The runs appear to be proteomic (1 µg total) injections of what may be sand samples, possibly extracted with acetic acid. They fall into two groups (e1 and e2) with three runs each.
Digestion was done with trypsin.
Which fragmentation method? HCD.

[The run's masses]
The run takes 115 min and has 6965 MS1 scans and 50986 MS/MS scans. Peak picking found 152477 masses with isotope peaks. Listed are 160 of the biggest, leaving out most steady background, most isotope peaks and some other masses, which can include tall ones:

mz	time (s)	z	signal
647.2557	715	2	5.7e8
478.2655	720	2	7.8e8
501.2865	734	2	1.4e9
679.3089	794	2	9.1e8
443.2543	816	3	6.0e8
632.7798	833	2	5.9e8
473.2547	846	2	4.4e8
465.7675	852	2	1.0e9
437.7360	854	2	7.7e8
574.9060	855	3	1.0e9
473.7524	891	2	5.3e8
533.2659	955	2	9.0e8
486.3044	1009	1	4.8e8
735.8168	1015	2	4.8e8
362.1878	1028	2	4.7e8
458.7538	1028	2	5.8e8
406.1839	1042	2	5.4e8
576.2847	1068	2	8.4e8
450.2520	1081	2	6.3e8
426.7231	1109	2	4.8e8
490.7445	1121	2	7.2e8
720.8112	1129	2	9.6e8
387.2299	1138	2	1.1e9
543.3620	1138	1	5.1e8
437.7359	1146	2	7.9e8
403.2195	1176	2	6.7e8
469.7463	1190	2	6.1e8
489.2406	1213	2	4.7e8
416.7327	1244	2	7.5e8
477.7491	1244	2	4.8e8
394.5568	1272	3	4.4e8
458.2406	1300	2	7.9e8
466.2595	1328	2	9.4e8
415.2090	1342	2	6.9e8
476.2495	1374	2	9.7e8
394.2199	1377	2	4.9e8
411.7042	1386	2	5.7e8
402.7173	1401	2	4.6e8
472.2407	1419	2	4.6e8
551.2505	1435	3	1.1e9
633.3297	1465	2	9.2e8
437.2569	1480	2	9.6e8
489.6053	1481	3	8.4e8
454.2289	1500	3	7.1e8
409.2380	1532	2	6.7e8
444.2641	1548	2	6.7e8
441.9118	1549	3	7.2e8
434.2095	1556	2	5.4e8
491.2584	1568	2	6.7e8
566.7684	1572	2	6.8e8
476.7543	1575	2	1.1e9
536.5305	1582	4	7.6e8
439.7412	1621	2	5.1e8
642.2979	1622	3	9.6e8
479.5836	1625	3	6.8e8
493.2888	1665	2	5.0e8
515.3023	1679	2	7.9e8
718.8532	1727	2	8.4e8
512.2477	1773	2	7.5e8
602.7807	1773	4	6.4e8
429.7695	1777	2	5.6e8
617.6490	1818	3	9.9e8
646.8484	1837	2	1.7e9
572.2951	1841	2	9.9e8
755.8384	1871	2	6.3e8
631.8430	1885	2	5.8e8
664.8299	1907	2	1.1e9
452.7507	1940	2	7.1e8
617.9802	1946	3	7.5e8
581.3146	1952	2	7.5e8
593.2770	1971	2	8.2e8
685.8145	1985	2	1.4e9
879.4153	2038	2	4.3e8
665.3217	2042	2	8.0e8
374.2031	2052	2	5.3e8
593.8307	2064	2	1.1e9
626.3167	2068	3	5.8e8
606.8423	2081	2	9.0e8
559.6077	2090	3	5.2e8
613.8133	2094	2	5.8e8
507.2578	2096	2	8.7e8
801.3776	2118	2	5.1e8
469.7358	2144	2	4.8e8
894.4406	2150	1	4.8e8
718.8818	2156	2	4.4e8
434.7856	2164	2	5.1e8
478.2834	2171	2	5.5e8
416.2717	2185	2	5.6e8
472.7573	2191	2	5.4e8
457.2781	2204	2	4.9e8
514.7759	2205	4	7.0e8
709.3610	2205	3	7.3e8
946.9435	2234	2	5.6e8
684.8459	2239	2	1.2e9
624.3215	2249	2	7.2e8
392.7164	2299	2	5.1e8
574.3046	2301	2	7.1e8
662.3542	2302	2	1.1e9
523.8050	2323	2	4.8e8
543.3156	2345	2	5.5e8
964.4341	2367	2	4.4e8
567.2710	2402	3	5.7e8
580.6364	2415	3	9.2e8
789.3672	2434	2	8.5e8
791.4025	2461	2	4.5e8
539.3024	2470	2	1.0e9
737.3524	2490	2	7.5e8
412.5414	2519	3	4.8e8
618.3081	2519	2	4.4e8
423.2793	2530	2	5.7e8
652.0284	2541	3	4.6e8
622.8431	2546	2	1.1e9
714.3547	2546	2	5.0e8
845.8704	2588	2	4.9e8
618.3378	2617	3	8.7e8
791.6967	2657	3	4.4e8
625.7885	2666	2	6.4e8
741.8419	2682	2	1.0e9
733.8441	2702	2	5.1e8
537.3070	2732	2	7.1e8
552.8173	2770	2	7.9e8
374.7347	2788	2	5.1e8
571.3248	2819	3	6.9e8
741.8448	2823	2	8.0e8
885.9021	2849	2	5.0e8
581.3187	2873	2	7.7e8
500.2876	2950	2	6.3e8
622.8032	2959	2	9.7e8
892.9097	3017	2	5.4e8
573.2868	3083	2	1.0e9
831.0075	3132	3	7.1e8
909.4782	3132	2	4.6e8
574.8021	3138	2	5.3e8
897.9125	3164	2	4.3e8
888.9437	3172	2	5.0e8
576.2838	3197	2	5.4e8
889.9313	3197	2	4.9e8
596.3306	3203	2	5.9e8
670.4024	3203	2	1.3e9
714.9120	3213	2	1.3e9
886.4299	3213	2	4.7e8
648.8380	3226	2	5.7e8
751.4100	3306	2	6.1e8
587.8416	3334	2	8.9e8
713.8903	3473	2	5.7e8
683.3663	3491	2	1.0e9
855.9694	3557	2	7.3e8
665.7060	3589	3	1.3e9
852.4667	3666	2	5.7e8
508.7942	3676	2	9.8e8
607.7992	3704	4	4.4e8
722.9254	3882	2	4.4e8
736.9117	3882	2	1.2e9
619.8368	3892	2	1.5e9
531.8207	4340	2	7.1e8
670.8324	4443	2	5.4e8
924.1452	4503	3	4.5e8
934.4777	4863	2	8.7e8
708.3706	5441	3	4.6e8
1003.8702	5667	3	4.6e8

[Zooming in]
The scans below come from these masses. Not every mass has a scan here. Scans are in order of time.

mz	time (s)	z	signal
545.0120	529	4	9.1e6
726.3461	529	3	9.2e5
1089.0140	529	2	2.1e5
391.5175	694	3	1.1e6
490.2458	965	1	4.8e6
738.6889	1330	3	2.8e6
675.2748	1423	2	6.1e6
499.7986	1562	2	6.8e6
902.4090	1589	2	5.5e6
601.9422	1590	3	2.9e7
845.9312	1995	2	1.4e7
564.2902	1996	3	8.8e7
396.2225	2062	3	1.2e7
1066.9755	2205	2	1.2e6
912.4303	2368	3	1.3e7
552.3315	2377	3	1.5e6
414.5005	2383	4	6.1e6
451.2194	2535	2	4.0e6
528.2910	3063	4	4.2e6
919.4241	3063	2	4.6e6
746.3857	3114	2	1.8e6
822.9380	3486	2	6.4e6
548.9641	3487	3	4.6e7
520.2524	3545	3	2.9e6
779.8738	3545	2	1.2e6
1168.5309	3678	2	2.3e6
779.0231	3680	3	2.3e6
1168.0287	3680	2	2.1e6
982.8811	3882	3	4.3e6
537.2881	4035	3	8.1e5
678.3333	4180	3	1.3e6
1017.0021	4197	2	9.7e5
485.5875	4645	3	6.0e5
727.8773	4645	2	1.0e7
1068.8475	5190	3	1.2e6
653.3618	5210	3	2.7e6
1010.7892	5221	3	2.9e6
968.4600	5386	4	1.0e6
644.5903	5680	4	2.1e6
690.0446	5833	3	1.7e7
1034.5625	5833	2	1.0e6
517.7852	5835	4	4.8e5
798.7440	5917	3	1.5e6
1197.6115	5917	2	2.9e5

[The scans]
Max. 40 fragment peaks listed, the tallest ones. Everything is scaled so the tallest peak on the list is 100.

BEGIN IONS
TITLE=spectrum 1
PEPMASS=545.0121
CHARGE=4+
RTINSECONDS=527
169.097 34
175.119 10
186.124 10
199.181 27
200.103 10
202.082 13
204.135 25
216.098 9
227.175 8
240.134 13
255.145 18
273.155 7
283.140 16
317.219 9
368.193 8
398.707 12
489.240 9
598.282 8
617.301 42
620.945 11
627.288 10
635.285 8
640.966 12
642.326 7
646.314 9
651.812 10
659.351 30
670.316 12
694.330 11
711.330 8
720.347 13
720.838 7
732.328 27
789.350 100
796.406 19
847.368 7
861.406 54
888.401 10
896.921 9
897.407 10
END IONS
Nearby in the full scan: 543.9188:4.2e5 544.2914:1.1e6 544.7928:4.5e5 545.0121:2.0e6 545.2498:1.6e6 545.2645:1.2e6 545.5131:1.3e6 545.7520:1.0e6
Sequence: PAAQQNQHSQYQHNGGNLGK
P(correct): 99%
Marked peaks: [(169.097, "b2"), (186.124, "y2-H2O"), (204.135, "y2"), (240.134, "b3"), (273.155, "y6(2+)"), (317.219, "y3"), (368.193, "b4"), (398.707, "y8(2+)"), (620.945, "b17(3+)"), (627.288, "b11(2+)"), (642.326, "y7-NH3"), (651.812, "y12(2+)"), (659.351, "y7"), (670.316, "y18(3+)"), (720.347, "y13(2+)"), (796.406, "y8")]

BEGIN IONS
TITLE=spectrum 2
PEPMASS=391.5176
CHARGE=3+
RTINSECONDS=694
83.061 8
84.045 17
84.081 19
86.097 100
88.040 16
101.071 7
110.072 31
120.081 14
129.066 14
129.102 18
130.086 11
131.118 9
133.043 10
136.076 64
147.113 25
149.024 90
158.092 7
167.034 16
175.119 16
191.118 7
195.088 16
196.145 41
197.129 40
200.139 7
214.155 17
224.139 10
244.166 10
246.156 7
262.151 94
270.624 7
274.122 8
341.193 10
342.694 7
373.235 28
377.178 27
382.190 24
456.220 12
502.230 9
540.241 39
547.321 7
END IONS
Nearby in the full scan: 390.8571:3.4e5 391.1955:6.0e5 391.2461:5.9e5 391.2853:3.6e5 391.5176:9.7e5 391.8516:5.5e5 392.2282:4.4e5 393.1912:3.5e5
Sequence: LC[Carbamidomethyl]NTDLDGHK
P(correct): 90%
Marked peaks: [(84.081, "immonium K-NH3"), (86.097, "immonium L/I"), (88.040, "immonium D"), (110.072, "immonium H"), (129.102, "y1-H2O"), (130.086, "y1-NH3"), (133.043, "immonium C(cam)"), (147.113, "y1"), (274.122, "b2"), (341.193, "y3"), (456.220, "y4")]

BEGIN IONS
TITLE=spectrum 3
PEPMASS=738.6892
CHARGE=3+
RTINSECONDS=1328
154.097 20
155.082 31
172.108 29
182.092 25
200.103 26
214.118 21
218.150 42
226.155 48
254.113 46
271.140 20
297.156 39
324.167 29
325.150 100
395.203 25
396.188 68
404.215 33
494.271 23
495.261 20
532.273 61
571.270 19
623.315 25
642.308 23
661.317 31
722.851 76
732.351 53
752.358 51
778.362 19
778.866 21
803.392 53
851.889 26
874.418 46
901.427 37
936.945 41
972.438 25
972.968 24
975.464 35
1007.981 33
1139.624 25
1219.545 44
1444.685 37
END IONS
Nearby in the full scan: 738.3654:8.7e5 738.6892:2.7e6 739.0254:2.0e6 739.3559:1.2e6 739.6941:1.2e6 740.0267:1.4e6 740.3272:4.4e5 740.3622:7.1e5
Sequence: QAAAAVEEPKDETAAAEGAGEAK
P(correct): 99%
Marked peaks: [(172.108, "a2"), (182.092, "b2-H2O"), (200.103, "b2"), (214.118, "internal-AAA"), (218.150, "y2"), (226.155, "internal-PK"), (254.113, "b3-NH3"), (271.140, "b3"), (324.167, "b4-H2O"), (325.150, "b4-NH3"), (395.203, "b5-H2O"), (396.188, "b5-NH3"), (404.215, "y4"), (494.271, "b6-H2O"), (495.261, "b6-NH3"), (532.273, "y6"), (571.270, "internal-PKDET"), (623.315, "b7-H2O"), (642.308, "internal-PKDETA"), (661.317, "y7"), (722.851, "y15(2+)"), (732.351, "y8"), (752.358, "b8-H2O"), (778.362, "y16-H2O(2+)"), (778.866, "y16-H2O(2+) iso1"), (803.392, "y9"), (851.889, "y17(2+)"), (874.418, "y10"), (901.427, "y18(2+)"), (936.945, "y19(2+)"), (975.464, "y11"), (1007.981, "y21(2+)"), (1219.545, "y13"), (1444.685, "y15")]

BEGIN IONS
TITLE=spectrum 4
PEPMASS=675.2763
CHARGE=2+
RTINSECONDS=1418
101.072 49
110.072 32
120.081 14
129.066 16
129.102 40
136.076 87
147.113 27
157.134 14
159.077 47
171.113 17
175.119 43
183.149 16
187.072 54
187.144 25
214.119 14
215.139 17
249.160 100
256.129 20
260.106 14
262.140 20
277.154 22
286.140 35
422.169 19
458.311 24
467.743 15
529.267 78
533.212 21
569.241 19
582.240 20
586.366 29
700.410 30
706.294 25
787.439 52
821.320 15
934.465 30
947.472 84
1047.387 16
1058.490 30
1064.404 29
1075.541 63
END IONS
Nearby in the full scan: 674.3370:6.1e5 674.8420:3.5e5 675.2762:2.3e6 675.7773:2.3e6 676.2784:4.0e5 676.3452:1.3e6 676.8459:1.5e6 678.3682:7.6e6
Sequence: DAVNEDHFC[Carbamidomethyl]DK
P(correct): 99%
Marked peaks: [(110.072, "immonium H"), (120.081, "immonium F"), (129.102, "y1-H2O"), (147.113, "y1"), (159.077, "a2"), (187.072, "b2"), (262.140, "y2"), (286.140, "b3"), (422.169, "y3"), (569.241, "y4"), (582.240, "y9(2+)"), (706.294, "y5"), (821.320, "y6"), (1047.387, "y8-NH3"), (1064.404, "y8")]

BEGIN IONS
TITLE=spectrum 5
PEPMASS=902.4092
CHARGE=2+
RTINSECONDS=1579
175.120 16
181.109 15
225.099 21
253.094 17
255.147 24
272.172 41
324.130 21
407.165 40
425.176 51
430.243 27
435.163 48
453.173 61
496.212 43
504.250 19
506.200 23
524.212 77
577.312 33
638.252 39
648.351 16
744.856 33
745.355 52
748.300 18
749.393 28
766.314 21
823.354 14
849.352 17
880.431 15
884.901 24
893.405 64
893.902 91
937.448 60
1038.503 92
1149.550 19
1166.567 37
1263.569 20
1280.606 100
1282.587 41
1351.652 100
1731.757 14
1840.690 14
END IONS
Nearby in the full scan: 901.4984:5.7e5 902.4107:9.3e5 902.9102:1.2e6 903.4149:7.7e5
Sequence: EADHANQTGMTAFGTPR
P(correct): 99%
Marked peaks: [(175.120, "y1"), (225.099, "internal-DH-CO"), (253.094, "internal-DH"), (255.147, "y2-NH3"), (272.172, "y2"), (324.130, "internal-ADH"), (425.176, "b8-H2O(2+)"), (430.243, "y4"), (435.163, "b4-H2O"), (453.173, "b4"), (496.212, "a5"), (506.200, "b5-H2O"), (524.212, "b5"), (577.312, "y5"), (638.252, "b6"), (648.351, "y6"), (744.856, "y14(2+)"), (745.355, "y14(2+) iso1"), (748.300, "b7-H2O"), (749.393, "y7"), (766.314, "b7"), (849.352, "b8-H2O"), (880.431, "y8"), (893.405, "precursor-H2O(2+)"), (893.902, "precursor-NH3(2+)"), (937.448, "y9"), (1038.503, "y10"), (1149.550, "y11-NH3"), (1166.567, "y11"), (1263.569, "y12-NH3"), (1280.606, "y12"), (1351.652, "y13")]

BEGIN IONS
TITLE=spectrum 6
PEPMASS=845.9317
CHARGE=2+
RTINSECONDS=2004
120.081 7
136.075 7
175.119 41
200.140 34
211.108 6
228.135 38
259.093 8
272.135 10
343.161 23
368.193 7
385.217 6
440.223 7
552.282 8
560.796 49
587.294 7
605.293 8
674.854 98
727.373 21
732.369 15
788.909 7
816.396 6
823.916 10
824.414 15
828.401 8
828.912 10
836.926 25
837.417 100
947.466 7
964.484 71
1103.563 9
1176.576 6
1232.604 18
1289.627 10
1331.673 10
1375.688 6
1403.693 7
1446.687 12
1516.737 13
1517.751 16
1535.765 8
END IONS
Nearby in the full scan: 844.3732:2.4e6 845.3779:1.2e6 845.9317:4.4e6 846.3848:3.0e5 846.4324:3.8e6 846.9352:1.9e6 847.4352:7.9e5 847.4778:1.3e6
Sequence: NLDVERPSYTNLNR
P(correct): 99%
Marked peaks: [(136.075, "immonium Y"), (175.119, "y1"), (200.140, "a2"), (211.108, "b2-NH3"), (228.135, "b2"), (272.135, "y2-NH3"), (343.161, "b3"), (385.217, "y3-NH3"), (552.282, "y9-NH3(2+)"), (560.796, "y9(2+)"), (674.854, "y11(2+)"), (727.373, "b6"), (732.369, "y12(2+)"), (788.909, "y13(2+)"), (836.926, "precursor-H2O(2+)"), (837.417, "precursor-NH3(2+)"), (947.466, "y8-NH3"), (964.484, "y8"), (1103.563, "y9-NH3"), (1232.604, "y10-NH3"), (1331.673, "y11-NH3"), (1446.687, "y12-NH3"), (1516.737, "b13"), (1517.751, "b13 iso1")]

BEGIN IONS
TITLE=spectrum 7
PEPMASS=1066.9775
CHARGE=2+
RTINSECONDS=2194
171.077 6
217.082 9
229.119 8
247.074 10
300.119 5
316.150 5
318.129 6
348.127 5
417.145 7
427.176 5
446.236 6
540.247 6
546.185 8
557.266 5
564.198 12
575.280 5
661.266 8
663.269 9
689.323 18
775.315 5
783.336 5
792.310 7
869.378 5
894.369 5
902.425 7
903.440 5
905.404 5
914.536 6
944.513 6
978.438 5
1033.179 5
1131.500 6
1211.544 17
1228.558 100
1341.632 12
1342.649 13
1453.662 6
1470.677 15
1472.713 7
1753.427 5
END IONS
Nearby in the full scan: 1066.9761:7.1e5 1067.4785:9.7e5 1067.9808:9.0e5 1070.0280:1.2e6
Sequence: MDTSEVELPNDNVNEQGNK
P(correct): 99%
Marked peaks: [(217.082, "internal-DT"), (229.119, "internal-EV"), (247.074, "b2"), (300.119, "internal-TSE-H2O"), (316.150, "internal-SEV"), (318.129, "internal-TSE"), (348.127, "b3"), (417.145, "b4-H2O"), (446.236, "y4"), (546.185, "b5-H2O"), (557.266, "y5-H2O"), (564.198, "b5"), (575.280, "y5"), (663.269, "b6"), (689.323, "y6"), (792.310, "b7"), (902.425, "y8"), (905.404, "b8"), (1131.500, "y10"), (1211.544, "y11-NH3"), (1228.558, "y11"), (1341.632, "y12"), (1453.662, "y13-NH3"), (1470.677, "y13")]

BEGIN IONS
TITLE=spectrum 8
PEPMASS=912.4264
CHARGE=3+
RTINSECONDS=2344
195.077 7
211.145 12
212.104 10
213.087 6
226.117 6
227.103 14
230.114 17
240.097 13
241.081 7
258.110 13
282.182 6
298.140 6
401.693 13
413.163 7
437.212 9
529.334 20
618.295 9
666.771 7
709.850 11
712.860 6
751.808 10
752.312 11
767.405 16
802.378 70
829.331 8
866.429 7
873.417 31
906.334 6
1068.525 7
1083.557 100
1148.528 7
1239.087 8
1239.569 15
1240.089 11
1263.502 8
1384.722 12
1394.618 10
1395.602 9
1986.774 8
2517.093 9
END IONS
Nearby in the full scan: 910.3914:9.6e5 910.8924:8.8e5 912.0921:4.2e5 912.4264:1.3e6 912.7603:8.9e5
Sequence: QEPEIDDDAAHETSIPIAPSGQNSGR isolated at M+1
P(correct): 60%
Marked peaks: [(211.145, "internal-IP"), (227.103, "internal-EP"), (230.114, "a2"), (240.097, "b2-H2O"), (241.081, "b2-NH3"), (258.110, "b2"), (282.182, "internal-PIA"), (401.693, "y8(2+)"), (437.212, "y9(2+)"), (618.295, "y6"), (666.771, "b12-H2O(2+)"), (802.378, "y8"), (873.417, "y9"), (1083.557, "y11"), (1239.087, "y24(2+)"), (1384.722, "y14")]

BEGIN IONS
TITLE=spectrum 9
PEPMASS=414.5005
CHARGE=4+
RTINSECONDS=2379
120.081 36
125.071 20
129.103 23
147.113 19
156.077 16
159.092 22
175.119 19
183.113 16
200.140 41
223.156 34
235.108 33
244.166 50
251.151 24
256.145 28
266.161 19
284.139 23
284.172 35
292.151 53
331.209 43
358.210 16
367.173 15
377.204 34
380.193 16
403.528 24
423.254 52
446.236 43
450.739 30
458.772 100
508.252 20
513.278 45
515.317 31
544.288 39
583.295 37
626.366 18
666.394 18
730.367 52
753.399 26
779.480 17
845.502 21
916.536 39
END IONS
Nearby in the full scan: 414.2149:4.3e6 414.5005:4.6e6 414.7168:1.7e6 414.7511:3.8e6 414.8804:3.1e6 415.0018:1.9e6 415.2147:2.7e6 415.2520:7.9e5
Sequence: HIVRPLEALLTQHK
P(correct): 99%
Marked peaks: [(129.103, "y1-H2O"), (147.113, "y1"), (223.156, "a2"), (251.151, "b2"), (266.161, "y2-H2O"), (284.172, "y2"), (367.173, "internal-TQH"), (423.254, "b7(2+)"), (458.772, "b8(2+)"), (513.278, "y4"), (515.317, "b9(2+)"), (626.366, "y5"), (845.502, "b7"), (916.536, "b8")]

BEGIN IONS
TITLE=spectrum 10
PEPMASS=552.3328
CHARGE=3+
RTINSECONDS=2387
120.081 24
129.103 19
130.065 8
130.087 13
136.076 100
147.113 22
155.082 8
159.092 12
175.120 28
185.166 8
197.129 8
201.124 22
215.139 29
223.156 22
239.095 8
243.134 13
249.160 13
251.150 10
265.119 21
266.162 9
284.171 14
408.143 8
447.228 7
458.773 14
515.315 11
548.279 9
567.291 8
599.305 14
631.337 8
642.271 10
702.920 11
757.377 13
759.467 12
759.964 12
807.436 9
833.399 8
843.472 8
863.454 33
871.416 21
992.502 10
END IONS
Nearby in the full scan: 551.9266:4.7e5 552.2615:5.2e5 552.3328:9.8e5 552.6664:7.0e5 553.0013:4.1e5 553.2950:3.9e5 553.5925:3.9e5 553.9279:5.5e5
The same neutral mass as scan 9, in a different charge state and at about the same time. Recurring here: that scan's b2, b8(2+), b9(2+), y1 and y2.
Sequence: HIVRPLEALLTQHK
P(correct): 90%
Marked peaks: [(129.103, "y1-H2O"), (130.087, "y1-NH3"), (147.113, "y1"), (223.156, "a2"), (251.150, "b2"), (266.162, "y2-H2O"), (284.171, "y2"), (458.773, "b8(2+)"), (515.315, "b9(2+)"), (702.920, "y12(2+)"), (759.467, "y13(2+)"), (759.964, "y13(2+) iso1")]

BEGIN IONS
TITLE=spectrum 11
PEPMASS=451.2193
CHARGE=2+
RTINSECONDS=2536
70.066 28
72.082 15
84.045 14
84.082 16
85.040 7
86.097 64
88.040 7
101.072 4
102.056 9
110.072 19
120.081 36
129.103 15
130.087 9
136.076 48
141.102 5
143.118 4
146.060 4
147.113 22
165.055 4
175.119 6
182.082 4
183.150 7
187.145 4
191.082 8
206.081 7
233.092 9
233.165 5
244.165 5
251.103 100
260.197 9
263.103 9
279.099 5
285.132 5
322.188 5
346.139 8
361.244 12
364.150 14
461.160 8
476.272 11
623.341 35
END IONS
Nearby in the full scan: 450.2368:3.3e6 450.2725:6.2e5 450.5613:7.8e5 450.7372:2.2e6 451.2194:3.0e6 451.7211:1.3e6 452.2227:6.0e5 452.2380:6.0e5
Sequence: DYFDTLK
P(correct): 99%
Marked peaks: [(84.082, "immonium K-NH3"), (86.097, "immonium L/I"), (88.040, "a1"), (120.081, "immonium F"), (129.103, "y1-H2O"), (130.087, "y1-NH3"), (136.076, "immonium Y"), (147.113, "y1"), (251.103, "a2"), (260.197, "y2"), (263.103, "internal-FD"), (279.099, "b2"), (346.139, "internal-FDT-H2O"), (361.244, "y3"), (364.150, "internal-FDT"), (476.272, "y4"), (623.341, "y5")]

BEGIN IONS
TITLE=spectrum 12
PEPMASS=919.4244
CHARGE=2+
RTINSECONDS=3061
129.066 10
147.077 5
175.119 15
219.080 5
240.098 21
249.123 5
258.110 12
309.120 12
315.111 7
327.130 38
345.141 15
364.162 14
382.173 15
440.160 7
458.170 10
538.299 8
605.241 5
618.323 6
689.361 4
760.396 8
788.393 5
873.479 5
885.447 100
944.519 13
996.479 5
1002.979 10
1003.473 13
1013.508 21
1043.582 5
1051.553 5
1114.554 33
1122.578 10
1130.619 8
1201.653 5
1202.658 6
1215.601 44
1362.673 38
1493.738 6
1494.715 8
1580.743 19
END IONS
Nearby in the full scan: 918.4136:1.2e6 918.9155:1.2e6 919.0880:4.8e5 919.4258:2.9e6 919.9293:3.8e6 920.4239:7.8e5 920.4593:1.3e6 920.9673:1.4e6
Sequence: EQSMFTTQPSYSYLR
P(correct): 99%
Marked peaks: [(175.119, "y1"), (219.080, "internal-SM"), (240.098, "b2-H2O"), (249.123, "internal-FT"), (258.110, "b2"), (327.130, "b3-H2O"), (345.141, "b3"), (458.170, "b4-H2O"), (538.299, "y4"), (605.241, "b5-H2O"), (788.393, "y6"), (885.447, "y7"), (996.479, "y8-NH3"), (1013.508, "y8"), (1114.554, "y9"), (1215.601, "y10"), (1362.673, "y11"), (1580.743, "y13")]
Probable co-eluting peptide: C[Carbamidomethyl]PGC[Carbamidomethyl]C[Carbamidomethyl]ASVALAAGLSADR, charge 2, m/z 918.41; its peaks: b3 315.111, y6 618.323, y7 689.361, y8 760.396, y9 873.479, y10 944.519, y11 1043.582, y12 1130.619, y13 1201.653

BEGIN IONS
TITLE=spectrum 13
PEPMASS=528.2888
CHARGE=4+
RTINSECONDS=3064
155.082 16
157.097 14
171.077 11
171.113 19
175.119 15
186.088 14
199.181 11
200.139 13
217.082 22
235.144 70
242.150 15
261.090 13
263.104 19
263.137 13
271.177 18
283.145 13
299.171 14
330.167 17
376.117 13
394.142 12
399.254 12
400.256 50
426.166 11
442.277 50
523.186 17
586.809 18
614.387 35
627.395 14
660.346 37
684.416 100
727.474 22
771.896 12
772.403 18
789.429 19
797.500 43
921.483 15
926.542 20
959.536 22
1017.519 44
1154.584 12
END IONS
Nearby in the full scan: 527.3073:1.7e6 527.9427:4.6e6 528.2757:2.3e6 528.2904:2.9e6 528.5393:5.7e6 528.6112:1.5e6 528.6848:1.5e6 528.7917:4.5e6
Sequence: IGVGGALIQFHPTYHQMLK
P(correct): 60%
Marked peaks: [(171.113, "b2"), (771.896, "y12(2+)"), (772.403, "y12(2+) iso1"), (1017.519, "y8"), (1154.584, "y9")]
Probable co-eluting peptide: VYFDMEIGGKPIGR, charge 3, m/z 527.94; its peaks: y1 175.119, b2 263.137, y4 442.277, y6 627.395, y7 684.416, y8 797.500, y9 926.542

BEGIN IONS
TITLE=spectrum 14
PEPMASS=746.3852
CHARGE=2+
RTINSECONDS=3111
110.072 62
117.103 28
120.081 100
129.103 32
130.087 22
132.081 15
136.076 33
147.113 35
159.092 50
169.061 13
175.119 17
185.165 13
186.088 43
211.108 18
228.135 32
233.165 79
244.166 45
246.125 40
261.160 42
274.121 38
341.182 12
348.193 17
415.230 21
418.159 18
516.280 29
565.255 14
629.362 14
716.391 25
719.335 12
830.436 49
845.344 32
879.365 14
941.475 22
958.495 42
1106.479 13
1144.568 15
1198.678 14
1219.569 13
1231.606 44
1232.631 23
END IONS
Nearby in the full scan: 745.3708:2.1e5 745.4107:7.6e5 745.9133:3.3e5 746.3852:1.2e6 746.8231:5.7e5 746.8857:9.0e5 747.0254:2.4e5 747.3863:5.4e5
Sequence: LFSWQNSLTGNPK
P(correct): 99%
Marked peaks: [(120.081, "immonium F"), (129.103, "y1-H2O"), (130.087, "y1-NH3"), (147.113, "y1"), (159.092, "immonium W"), (233.165, "a2"), (244.166, "y2"), (246.125, "internal-SW-CO"), (261.160, "b2"), (274.121, "internal-SW"), (341.182, "y3-NH3"), (348.193, "b3"), (415.230, "y4"), (516.280, "y5"), (629.362, "y6"), (716.391, "y7"), (830.436, "y8"), (941.475, "y9-NH3"), (958.495, "y9"), (1144.568, "y10"), (1231.606, "y11")]

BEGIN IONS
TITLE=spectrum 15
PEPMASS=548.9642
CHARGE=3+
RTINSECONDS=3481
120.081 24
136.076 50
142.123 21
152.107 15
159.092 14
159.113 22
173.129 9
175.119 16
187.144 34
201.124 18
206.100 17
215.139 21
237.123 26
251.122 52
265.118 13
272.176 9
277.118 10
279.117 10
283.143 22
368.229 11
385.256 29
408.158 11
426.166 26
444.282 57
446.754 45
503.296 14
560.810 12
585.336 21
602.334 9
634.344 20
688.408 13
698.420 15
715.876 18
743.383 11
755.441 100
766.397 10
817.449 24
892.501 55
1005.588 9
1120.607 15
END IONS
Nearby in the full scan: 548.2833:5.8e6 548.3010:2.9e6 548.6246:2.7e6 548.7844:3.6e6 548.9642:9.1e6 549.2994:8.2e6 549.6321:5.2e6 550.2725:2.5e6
Sequence: LTYFDIHGLAEPIR
P(correct): 99%
Marked peaks: [(120.081, "immonium F"), (136.076, "immonium Y"), (175.119, "y1"), (187.144, "a2"), (215.139, "b2"), (237.123, "internal-TY-CO"), (265.118, "internal-TY"), (368.229, "y3-NH3"), (385.256, "y3"), (426.166, "internal-YFD"), (446.754, "y8(2+)"), (503.296, "y9(2+)"), (560.810, "y10(2+)"), (585.336, "y5"), (634.344, "y11(2+)"), (698.420, "y6"), (715.876, "y12(2+)"), (755.441, "y7"), (766.397, "y13(2+)"), (892.501, "y8"), (1005.588, "y9"), (1120.607, "y10")]

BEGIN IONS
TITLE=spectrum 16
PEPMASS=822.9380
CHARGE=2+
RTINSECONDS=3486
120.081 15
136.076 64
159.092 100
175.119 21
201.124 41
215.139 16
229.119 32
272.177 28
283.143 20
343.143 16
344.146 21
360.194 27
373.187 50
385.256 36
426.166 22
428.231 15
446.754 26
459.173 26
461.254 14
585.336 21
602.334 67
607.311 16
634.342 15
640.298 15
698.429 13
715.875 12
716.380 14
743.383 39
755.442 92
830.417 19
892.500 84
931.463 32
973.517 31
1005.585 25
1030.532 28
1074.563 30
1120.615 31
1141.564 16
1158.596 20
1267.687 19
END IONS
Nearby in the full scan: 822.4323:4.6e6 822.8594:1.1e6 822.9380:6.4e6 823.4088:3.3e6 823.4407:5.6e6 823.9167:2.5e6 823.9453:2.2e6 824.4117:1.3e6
Same neutral mass as scan 15, in a different charge state and at about the same time. Shared peaks include that scan's y5, y7, y8, y8(2+), y9, y10, y11(2+) and y12(2+).
Sequence: LTYFDIHGLAEPIR
P(correct): 90%
Marked peaks: [(120.081, "immonium F"), (136.076, "immonium Y"), (175.119, "y1"), (201.124, "internal-DI-CO"), (215.139, "b2"), (229.119, "internal-DI"), (360.194, "b3-H2O"), (385.256, "y3"), (426.166, "internal-YFD"), (446.754, "y8(2+)"), (585.336, "y5"), (634.342, "y11(2+)"), (640.298, "b5"), (715.875, "y12(2+)"), (716.380, "y12(2+) iso1"), (755.442, "y7"), (892.500, "y8"), (1005.585, "y9"), (1120.615, "y10"), (1267.687, "y11")]
Probable co-eluting peptide: SVWIQVTSPANWQK, charge 2, m/z 822.43; its peaks: b3 373.187, y3 461.254, y6 743.383, y7 830.417, y8 931.463, y9 1030.532, y10 1158.596

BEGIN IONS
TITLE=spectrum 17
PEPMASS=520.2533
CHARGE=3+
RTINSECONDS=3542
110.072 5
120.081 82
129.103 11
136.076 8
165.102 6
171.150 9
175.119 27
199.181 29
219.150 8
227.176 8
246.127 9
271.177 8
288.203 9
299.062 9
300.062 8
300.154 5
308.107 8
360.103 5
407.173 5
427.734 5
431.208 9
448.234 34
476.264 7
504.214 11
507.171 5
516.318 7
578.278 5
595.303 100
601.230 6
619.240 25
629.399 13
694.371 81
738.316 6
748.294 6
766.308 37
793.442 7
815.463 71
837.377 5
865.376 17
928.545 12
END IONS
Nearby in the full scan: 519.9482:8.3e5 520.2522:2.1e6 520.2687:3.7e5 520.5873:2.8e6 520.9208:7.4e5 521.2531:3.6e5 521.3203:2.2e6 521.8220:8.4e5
Sequence: KMEDDFVVFC[Carbamidomethyl]IR
P(correct): 99%
Marked peaks: [(120.081, "immonium F"), (175.119, "y1"), (271.177, "y2-NH3"), (288.203, "y2"), (308.107, "internal-FC[Carbamidomethyl]"), (360.103, "internal-EDD"), (407.173, "internal-VFC[Carbamidomethyl]"), (431.208, "y3-NH3"), (448.234, "y3"), (504.214, "b4"), (507.171, "internal-EDDF"), (578.278, "y4-NH3"), (595.303, "y4"), (601.230, "b5-H2O"), (619.240, "b5"), (694.371, "y5"), (738.316, "a6"), (748.294, "b6-H2O"), (766.308, "b6"), (793.442, "y6"), (837.377, "a7"), (865.376, "b7")]

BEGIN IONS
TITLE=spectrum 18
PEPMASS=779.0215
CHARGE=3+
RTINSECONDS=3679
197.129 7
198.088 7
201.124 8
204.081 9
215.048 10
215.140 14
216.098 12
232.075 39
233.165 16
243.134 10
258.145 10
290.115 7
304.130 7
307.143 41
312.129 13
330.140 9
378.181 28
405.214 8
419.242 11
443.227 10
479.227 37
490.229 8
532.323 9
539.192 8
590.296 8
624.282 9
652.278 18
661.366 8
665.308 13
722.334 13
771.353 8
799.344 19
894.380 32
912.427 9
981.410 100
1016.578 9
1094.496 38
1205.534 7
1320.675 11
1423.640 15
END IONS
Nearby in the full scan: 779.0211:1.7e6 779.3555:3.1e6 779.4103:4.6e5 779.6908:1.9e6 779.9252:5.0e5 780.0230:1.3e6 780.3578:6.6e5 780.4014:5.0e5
Sequence: AC[Carbamidomethyl]YSGIFIGGSQISDGGWTAC[Carbamidomethyl]K
P(correct): 99%
Marked peaks: [(198.088, "internal-SQ-H2O"), (201.124, "internal-IS"), (204.081, "a2"), (216.098, "internal-SQ"), (232.075, "b2"), (258.145, "internal-SGI"), (290.115, "y2-NH3"), (307.143, "y2"), (330.140, "internal-GGSQ"), (378.181, "y3"), (405.214, "internal-SGIF"), (479.227, "y4"), (539.192, "b5"), (624.282, "a6"), (652.278, "b6"), (665.308, "y5"), (722.334, "y6"), (771.353, "a7"), (799.344, "b7"), (894.380, "y8"), (912.427, "b8"), (981.410, "y9"), (1094.496, "y10"), (1205.534, "y11-NH3"), (1423.640, "y14")]

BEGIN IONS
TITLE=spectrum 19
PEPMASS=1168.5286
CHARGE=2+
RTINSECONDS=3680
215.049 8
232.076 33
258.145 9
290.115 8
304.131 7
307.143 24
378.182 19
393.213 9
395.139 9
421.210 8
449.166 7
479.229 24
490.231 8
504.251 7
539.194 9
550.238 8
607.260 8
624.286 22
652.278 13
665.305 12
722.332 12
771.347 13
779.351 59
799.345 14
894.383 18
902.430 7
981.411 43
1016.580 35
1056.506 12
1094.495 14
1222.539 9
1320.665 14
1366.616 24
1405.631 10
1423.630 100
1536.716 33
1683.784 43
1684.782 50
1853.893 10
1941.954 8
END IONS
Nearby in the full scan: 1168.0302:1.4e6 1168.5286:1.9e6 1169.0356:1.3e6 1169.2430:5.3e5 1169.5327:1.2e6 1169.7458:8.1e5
Sequence: AC[Carbamidomethyl]YSGIFIGGSQISDGGWTAC[Carbamidomethyl]K isolated at M+1
P(correct): 99%
Marked peaks: [(232.076, "b2"), (258.145, "internal-SGI"), (290.115, "y2-NH3"), (307.143, "y2"), (378.182, "y3"), (395.139, "b3"), (421.210, "internal-YSGI"), (479.229, "y4"), (539.194, "b5"), (624.286, "a6"), (652.278, "b6"), (665.305, "y5"), (722.332, "y6"), (771.347, "a7"), (779.351, "y7"), (799.345, "b7"), (894.383, "y8"), (981.411, "y9"), (1094.495, "y10"), (1366.616, "y13"), (1405.631, "y14-H2O"), (1423.630, "y14"), (1536.716, "y15"), (1683.784, "y16"), (1684.782, "y16 iso1"), (1853.893, "y18")]

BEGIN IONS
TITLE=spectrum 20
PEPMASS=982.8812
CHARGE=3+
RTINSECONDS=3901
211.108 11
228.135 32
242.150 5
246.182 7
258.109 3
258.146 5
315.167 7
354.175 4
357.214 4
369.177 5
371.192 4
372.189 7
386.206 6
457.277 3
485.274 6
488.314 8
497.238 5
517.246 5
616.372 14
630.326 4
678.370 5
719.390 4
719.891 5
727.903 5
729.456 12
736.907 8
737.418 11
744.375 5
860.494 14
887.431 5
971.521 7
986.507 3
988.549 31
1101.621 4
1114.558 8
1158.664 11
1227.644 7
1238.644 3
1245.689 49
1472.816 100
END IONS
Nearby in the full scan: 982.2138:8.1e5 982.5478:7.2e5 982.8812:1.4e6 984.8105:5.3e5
Sequence: no peptide assigned

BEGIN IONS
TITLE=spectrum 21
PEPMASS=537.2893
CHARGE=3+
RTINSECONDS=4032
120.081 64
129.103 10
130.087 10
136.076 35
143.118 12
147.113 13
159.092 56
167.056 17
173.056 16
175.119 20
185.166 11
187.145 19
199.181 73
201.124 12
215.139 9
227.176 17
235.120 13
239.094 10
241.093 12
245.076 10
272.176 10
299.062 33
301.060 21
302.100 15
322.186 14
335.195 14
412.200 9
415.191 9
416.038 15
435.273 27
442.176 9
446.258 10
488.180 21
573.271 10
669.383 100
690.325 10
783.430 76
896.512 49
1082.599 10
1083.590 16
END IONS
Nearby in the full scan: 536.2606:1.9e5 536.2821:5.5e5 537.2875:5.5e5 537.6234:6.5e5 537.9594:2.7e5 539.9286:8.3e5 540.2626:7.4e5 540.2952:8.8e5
Sequence: ILGDEWLNPHLFR
P(correct): 99%
Marked peaks: [(120.081, "immonium F"), (159.092, "immonium W"), (173.056, "internal-GD"), (175.119, "y1"), (199.181, "a2"), (227.176, "b2"), (235.120, "internal-PH"), (245.076, "internal-DE"), (302.100, "internal-GDE"), (322.186, "y2"), (335.195, "y5(2+)"), (435.273, "y3"), (488.180, "internal-GDEW"), (669.383, "y5"), (783.430, "y6"), (896.512, "y7"), (1082.599, "y8")]

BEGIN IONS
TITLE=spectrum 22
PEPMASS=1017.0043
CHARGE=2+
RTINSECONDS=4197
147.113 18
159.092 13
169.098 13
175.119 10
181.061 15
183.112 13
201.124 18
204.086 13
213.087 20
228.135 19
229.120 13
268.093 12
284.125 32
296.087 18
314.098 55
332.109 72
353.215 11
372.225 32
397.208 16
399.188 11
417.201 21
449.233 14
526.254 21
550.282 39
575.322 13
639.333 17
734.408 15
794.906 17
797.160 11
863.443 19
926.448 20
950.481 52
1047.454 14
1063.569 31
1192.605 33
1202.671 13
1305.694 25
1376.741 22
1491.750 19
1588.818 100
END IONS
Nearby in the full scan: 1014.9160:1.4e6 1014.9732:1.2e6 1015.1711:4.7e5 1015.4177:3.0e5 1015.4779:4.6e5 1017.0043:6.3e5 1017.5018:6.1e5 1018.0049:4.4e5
Sequence: ESDIPDALELSEAITSNTK
P(correct): 99%
Marked peaks: [(147.113, "y1"), (183.112, "internal-LS-H2O"), (201.124, "internal-LS"), (213.087, "internal-PD"), (229.120, "internal-DI"), (284.125, "internal-PDA"), (314.098, "b3-H2O"), (332.109, "b3"), (397.208, "internal-IPDA"), (449.233, "y4"), (526.254, "internal-PDALE"), (550.282, "y5"), (639.333, "internal-PDALEL"), (734.408, "y7"), (794.906, "y15(2+)"), (863.443, "y8"), (950.481, "y9"), (1063.569, "y10"), (1192.605, "y11"), (1305.694, "y12"), (1376.741, "y13"), (1491.750, "y14"), (1588.818, "y15")]

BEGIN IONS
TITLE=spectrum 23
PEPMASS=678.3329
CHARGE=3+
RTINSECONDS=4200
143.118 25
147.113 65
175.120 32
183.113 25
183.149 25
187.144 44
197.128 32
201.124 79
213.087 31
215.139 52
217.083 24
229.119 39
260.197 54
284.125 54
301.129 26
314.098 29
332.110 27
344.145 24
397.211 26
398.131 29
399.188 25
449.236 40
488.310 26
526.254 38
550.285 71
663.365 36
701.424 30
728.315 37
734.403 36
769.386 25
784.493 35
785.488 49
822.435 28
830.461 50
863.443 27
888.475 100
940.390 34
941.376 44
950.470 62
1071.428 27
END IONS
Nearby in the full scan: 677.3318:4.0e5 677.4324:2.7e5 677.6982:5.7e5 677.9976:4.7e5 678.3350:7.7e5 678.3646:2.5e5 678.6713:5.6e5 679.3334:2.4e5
The same neutral mass as scan 22, at another charge and at about the same time. Recurring here: scan 22's b3, y1, y4, y5, y7, y8 and y9.
Sequence: ESDIPDALELSEAITSNTK
P(correct): 90%
Marked peaks: [(147.113, "y1"), (217.083, "b2"), (284.125, "internal-PDA"), (314.098, "b3-H2O"), (332.110, "b3"), (397.211, "internal-IPDA"), (449.236, "y4"), (526.254, "internal-PDALE"), (550.285, "y5"), (663.365, "y6"), (728.315, "b7"), (734.403, "y7"), (863.443, "y8"), (950.470, "y9")]

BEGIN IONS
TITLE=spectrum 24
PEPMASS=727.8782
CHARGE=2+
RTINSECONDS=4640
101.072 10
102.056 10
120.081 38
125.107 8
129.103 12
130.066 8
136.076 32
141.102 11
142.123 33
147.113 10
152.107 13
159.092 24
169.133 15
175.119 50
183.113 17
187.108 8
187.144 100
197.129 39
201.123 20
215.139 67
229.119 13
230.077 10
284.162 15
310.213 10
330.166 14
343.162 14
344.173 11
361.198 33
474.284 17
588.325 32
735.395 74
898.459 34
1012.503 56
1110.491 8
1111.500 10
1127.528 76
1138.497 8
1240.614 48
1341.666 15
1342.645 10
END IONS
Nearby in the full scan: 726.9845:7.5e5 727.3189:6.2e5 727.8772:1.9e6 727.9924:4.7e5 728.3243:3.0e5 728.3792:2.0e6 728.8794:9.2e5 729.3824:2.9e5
Sequence: LTLDNYFNLWR
P(correct): 99%
Marked peaks: [(120.081, "immonium F"), (136.076, "immonium Y"), (159.092, "immonium W"), (175.119, "y1"), (187.144, "a2"), (197.129, "b2-H2O"), (201.123, "internal-LD-CO"), (215.139, "b2"), (229.119, "internal-LD"), (230.077, "internal-DN"), (310.213, "b3-H2O"), (330.166, "internal-TLD"), (343.162, "internal-LDN"), (344.173, "y2-NH3"), (361.198, "y2"), (474.284, "y3"), (588.325, "y4"), (735.395, "y5"), (898.459, "y6"), (1012.503, "y7"), (1127.528, "y8"), (1240.614, "y9"), (1341.666, "y10")]

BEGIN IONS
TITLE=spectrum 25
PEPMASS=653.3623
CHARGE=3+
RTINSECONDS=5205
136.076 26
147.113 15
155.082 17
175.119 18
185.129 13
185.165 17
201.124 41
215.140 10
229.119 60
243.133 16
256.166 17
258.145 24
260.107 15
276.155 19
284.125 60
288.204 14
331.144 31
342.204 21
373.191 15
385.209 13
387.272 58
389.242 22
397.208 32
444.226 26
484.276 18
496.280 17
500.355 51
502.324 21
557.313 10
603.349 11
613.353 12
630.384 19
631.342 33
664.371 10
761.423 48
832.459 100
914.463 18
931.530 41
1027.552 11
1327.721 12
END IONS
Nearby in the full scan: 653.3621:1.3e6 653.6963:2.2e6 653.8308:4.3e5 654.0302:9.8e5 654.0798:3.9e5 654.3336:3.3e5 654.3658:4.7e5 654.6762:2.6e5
Sequence: VELAAFPGELVAMQLIEK
P(correct): 99%
Marked peaks: [(147.113, "y1"), (155.082, "internal-PG"), (185.129, "internal-LA"), (201.124, "a2"), (215.140, "internal-EL-CO"), (229.119, "b2"), (243.133, "internal-EL"), (256.166, "internal-LAA"), (258.145, "y2-H2O"), (260.107, "internal-MQ"), (276.155, "y2"), (284.125, "internal-PGE"), (331.144, "internal-AMQ"), (342.204, "b3"), (373.191, "internal-MQL"), (385.209, "internal-ELAA"), (389.242, "y3"), (397.208, "internal-PGEL"), (444.226, "internal-AMQL"), (484.276, "b5"), (496.280, "internal-PGELV"), (502.324, "y4"), (603.349, "a6"), (613.353, "y5-NH3"), (630.384, "y5"), (631.342, "b6"), (664.371, "y12(2+)"), (761.423, "y6"), (832.459, "y7"), (914.463, "b9"), (931.530, "y8"), (1027.552, "b10"), (1327.721, "y12")]

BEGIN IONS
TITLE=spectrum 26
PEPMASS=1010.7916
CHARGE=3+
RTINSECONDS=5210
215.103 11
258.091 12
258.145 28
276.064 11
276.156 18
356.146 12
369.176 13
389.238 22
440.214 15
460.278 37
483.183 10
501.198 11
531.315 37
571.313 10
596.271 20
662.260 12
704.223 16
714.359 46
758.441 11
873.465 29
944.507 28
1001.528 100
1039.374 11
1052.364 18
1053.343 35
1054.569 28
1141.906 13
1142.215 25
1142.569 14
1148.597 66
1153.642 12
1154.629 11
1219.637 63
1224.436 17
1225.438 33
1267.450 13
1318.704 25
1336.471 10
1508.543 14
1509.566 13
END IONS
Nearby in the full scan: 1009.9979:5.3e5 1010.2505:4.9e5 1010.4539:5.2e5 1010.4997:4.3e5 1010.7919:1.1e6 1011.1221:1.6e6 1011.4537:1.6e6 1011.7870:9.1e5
Sequence: unidentified

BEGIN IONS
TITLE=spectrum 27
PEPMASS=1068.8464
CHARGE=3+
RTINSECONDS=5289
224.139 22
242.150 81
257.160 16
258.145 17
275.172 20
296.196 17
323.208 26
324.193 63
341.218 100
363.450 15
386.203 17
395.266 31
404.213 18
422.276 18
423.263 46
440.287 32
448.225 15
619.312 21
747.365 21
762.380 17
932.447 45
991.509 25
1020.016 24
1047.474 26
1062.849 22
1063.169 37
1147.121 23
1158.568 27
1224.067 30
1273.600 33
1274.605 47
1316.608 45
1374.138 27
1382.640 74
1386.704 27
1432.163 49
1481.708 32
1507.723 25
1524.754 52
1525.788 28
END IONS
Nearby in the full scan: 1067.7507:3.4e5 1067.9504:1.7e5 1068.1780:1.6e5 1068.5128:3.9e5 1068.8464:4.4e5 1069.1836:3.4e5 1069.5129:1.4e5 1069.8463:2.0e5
Sequence: no peptide assigned

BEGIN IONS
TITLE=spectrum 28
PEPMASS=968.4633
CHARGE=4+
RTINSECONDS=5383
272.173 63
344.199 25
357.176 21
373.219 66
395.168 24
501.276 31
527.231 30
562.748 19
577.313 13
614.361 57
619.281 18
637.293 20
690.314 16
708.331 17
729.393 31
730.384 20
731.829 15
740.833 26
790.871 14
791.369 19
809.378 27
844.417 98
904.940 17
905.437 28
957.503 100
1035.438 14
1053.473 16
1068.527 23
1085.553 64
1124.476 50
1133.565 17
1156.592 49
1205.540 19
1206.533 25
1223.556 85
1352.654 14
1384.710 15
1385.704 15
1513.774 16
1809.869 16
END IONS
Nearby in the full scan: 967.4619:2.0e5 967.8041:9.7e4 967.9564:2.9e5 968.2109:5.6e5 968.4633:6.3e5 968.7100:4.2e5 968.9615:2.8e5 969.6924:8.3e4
Sequence: EHQLEATEDAVQEVLNESFDAEDLAQLDDLQTPR isolated at M+2
P(correct): 95%
Marked peaks: [(272.173, "y2"), (357.176, "internal-VQE"), (373.219, "y3"), (395.168, "b3"), (501.276, "y4"), (527.231, "b9(2+)"), (562.748, "b10(2+)"), (614.361, "y5"), (619.281, "b5-H2O"), (637.293, "b5"), (690.314, "b6-H2O"), (708.331, "b6"), (729.393, "y6"), (731.829, "b13-H2O(2+)"), (740.833, "b13(2+)"), (791.369, "b7-H2O"), (809.378, "b7"), (844.417, "y7"), (957.503, "y8"), (1035.438, "b9-H2O"), (1068.527, "y9-NH3"), (1085.553, "y9"), (1124.476, "b10"), (1156.592, "y10"), (1205.540, "b11-H2O"), (1206.533, "b11-NH3"), (1223.556, "b11"), (1384.710, "y12"), (1385.704, "y12 iso1")]

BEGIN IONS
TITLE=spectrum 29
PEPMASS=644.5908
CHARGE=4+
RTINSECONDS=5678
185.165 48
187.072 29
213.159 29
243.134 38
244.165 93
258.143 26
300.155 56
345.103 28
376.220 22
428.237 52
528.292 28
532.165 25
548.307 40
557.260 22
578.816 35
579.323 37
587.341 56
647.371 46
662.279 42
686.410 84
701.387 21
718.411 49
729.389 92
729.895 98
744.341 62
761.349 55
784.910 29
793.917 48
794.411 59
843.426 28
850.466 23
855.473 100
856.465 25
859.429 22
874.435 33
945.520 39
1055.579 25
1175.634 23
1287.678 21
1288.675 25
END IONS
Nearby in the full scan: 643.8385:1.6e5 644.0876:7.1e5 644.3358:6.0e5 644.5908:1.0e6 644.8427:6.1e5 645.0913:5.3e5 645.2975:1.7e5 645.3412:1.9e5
Sequence: unassigned

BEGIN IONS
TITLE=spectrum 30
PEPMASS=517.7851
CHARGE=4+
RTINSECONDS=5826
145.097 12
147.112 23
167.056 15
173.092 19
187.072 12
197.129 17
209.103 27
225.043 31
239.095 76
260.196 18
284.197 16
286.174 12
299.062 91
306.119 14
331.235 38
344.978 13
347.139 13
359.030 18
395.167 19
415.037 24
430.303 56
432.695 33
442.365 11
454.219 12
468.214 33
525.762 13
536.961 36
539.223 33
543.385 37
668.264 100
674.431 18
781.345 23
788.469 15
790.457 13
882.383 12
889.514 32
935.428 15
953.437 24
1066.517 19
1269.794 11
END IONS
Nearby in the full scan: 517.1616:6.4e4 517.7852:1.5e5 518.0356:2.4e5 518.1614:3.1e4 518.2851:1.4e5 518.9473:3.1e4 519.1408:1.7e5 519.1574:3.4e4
Sequence: HADASGELTALLTNMLVAIK
P(correct): 99%
Marked peaks: [(145.097, "internal-TA-CO"), (147.112, "y1"), (173.092, "internal-TA"), (187.072, "internal-AD"), (209.103, "b2"), (260.196, "y2"), (284.197, "internal-LVA"), (286.174, "internal-LTA"), (306.119, "b3-H2O"), (331.235, "y3"), (347.139, "internal-TNM"), (395.167, "b4"), (430.303, "y4"), (432.695, "b9-H2O(2+)"), (468.214, "b10-H2O(2+)"), (539.223, "b6"), (543.385, "y5"), (668.264, "b7"), (674.431, "y6"), (781.345, "b8"), (788.469, "y7"), (882.383, "b9"), (889.514, "y8"), (935.428, "b10-H2O"), (953.437, "b10"), (1066.517, "b11")]

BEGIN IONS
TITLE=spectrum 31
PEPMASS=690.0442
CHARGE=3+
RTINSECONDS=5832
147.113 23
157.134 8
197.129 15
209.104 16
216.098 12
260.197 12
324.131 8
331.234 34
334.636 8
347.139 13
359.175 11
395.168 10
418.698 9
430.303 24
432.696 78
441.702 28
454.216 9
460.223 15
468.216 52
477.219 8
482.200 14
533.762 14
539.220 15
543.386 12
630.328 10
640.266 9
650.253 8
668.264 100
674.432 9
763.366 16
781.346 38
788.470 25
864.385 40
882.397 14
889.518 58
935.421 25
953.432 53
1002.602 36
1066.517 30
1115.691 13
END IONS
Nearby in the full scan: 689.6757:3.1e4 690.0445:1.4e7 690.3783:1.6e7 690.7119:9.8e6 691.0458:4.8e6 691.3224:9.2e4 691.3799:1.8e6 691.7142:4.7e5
Same neutral mass as scan 30, in a different charge state and at about the same time. Shared peaks include scan 30's y1, y2, y3, y4, y5, y6, y7 and y8.
Sequence: HADASGELTALLTNMLVAIK
P(correct): 99%
Marked peaks: [(147.113, "y1"), (209.104, "b2"), (216.098, "internal-TN"), (260.197, "y2"), (324.131, "b3"), (331.234, "y3"), (334.636, "b7(2+)"), (347.139, "internal-TNM"), (359.175, "internal-NML"), (395.168, "b4"), (430.303, "y4"), (432.696, "b9-H2O(2+)"), (441.702, "b9(2+)"), (460.223, "internal-LTNM"), (468.216, "b10-H2O(2+)"), (477.219, "b10(2+)"), (482.200, "b5"), (533.762, "b11(2+)"), (539.220, "b6"), (543.386, "y5"), (640.266, "a7"), (650.253, "b7-H2O"), (668.264, "b7"), (674.432, "y6"), (763.366, "b15(2+)"), (781.346, "b8"), (788.470, "y7"), (864.385, "b9-H2O"), (882.397, "b9"), (889.518, "y8"), (935.421, "b10-H2O"), (953.432, "b10"), (1002.602, "y9"), (1066.517, "b11"), (1115.691, "y10")]

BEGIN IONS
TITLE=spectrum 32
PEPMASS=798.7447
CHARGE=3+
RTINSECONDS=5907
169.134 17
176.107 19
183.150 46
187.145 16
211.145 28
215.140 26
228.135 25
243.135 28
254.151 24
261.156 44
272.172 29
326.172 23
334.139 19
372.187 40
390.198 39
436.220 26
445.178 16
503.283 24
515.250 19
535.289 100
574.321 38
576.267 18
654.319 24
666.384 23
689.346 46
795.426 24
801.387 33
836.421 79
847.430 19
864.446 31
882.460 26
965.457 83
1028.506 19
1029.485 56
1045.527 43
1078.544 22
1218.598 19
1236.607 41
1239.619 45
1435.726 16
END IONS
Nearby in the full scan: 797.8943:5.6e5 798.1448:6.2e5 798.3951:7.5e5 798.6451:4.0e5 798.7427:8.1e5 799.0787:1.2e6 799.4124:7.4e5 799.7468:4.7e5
Sequence: EPLNVLESYLGTLEFDAIENK
P(correct): 99%
Marked peaks: [(183.150, "internal-PL-CO"), (187.145, "internal-TL-CO"), (211.145, "internal-PL"), (215.140, "internal-TL"), (228.135, "internal-LN"), (243.135, "internal-LE"), (261.156, "y2"), (334.139, "internal-FDA"), (372.187, "y3-H2O"), (390.198, "y3"), (436.220, "b4-H2O"), (503.283, "y4"), (535.289, "b5-H2O"), (574.321, "y5"), (666.384, "b6"), (689.346, "y6"), (795.426, "b7"), (836.421, "y7"), (864.446, "b8-H2O"), (882.460, "b8"), (965.457, "y8"), (1028.506, "b9-NH3"), (1045.527, "b9"), (1078.544, "y9"), (1218.598, "y11-H2O"), (1236.607, "y11")]

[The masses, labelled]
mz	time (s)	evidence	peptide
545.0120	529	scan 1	PAAQQNQHSQYQHNGGNLGK
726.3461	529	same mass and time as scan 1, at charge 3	PAAQQNQHSQYQHNGGNLGK
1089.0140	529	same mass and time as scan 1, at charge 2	PAAQQNQHSQYQHNGGNLGK
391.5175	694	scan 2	LC[Carbamidomethyl]NTDLDGHK
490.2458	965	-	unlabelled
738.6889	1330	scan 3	QAAAAVEEPKDETAAAEGAGEAK
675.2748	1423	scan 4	DAVNEDHFC[Carbamidomethyl]DK
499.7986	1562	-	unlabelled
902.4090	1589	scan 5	EADHANQTGMTAFGTPR
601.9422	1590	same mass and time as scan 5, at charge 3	EADHANQTGMTAFGTPR
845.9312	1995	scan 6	NLDVERPSYTNLNR
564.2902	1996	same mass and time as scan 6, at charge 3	NLDVERPSYTNLNR
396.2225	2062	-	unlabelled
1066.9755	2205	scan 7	MDTSEVELPNDNVNEQGNK
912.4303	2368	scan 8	QEPEIDDDAAHETSIPIAPSGQNSGR isolated at M+1 (uncertain)
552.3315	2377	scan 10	HIVRPLEALLTQHK
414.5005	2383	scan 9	HIVRPLEALLTQHK
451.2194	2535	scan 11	DYFDTLK
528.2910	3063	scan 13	IGVGGALIQFHPTYHQMLK (uncertain)
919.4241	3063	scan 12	EQSMFTTQPSYSYLR
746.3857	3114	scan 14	LFSWQNSLTGNPK
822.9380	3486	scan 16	LTYFDIHGLAEPIR
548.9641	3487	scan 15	LTYFDIHGLAEPIR
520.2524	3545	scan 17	KMEDDFVVFC[Carbamidomethyl]IR
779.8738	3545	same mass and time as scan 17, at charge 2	KMEDDFVVFC[Carbamidomethyl]IR
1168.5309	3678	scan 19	AC[Carbamidomethyl]YSGIFIGGSQISDGGWTAC[Carbamidomethyl]K isolated at M+1
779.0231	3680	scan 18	AC[Carbamidomethyl]YSGIFIGGSQISDGGWTAC[Carbamidomethyl]K
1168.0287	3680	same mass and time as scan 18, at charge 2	AC[Carbamidomethyl]YSGIFIGGSQISDGGWTAC[Carbamidomethyl]K
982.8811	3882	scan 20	unlabelled
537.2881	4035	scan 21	ILGDEWLNPHLFR
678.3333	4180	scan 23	ESDIPDALELSEAITSNTK
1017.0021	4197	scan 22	ESDIPDALELSEAITSNTK
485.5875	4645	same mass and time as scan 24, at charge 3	LTLDNYFNLWR
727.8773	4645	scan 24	LTLDNYFNLWR
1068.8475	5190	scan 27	unlabelled
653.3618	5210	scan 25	VELAAFPGELVAMQLIEK
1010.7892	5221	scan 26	unlabelled
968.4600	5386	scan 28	EHQLEATEDAVQEVLNESFDAEDLAQLDDLQTPR isolated at M+2
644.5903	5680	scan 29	unlabelled
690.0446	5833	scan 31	HADASGELTALLTNMLVAIK
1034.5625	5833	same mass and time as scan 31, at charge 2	HADASGELTALLTNMLVAIK
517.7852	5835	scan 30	HADASGELTALLTNMLVAIK
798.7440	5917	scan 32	EPLNVLESYLGTLEFDAIENK
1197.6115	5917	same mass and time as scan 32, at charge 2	EPLNVLESYLGTLEFDAIENK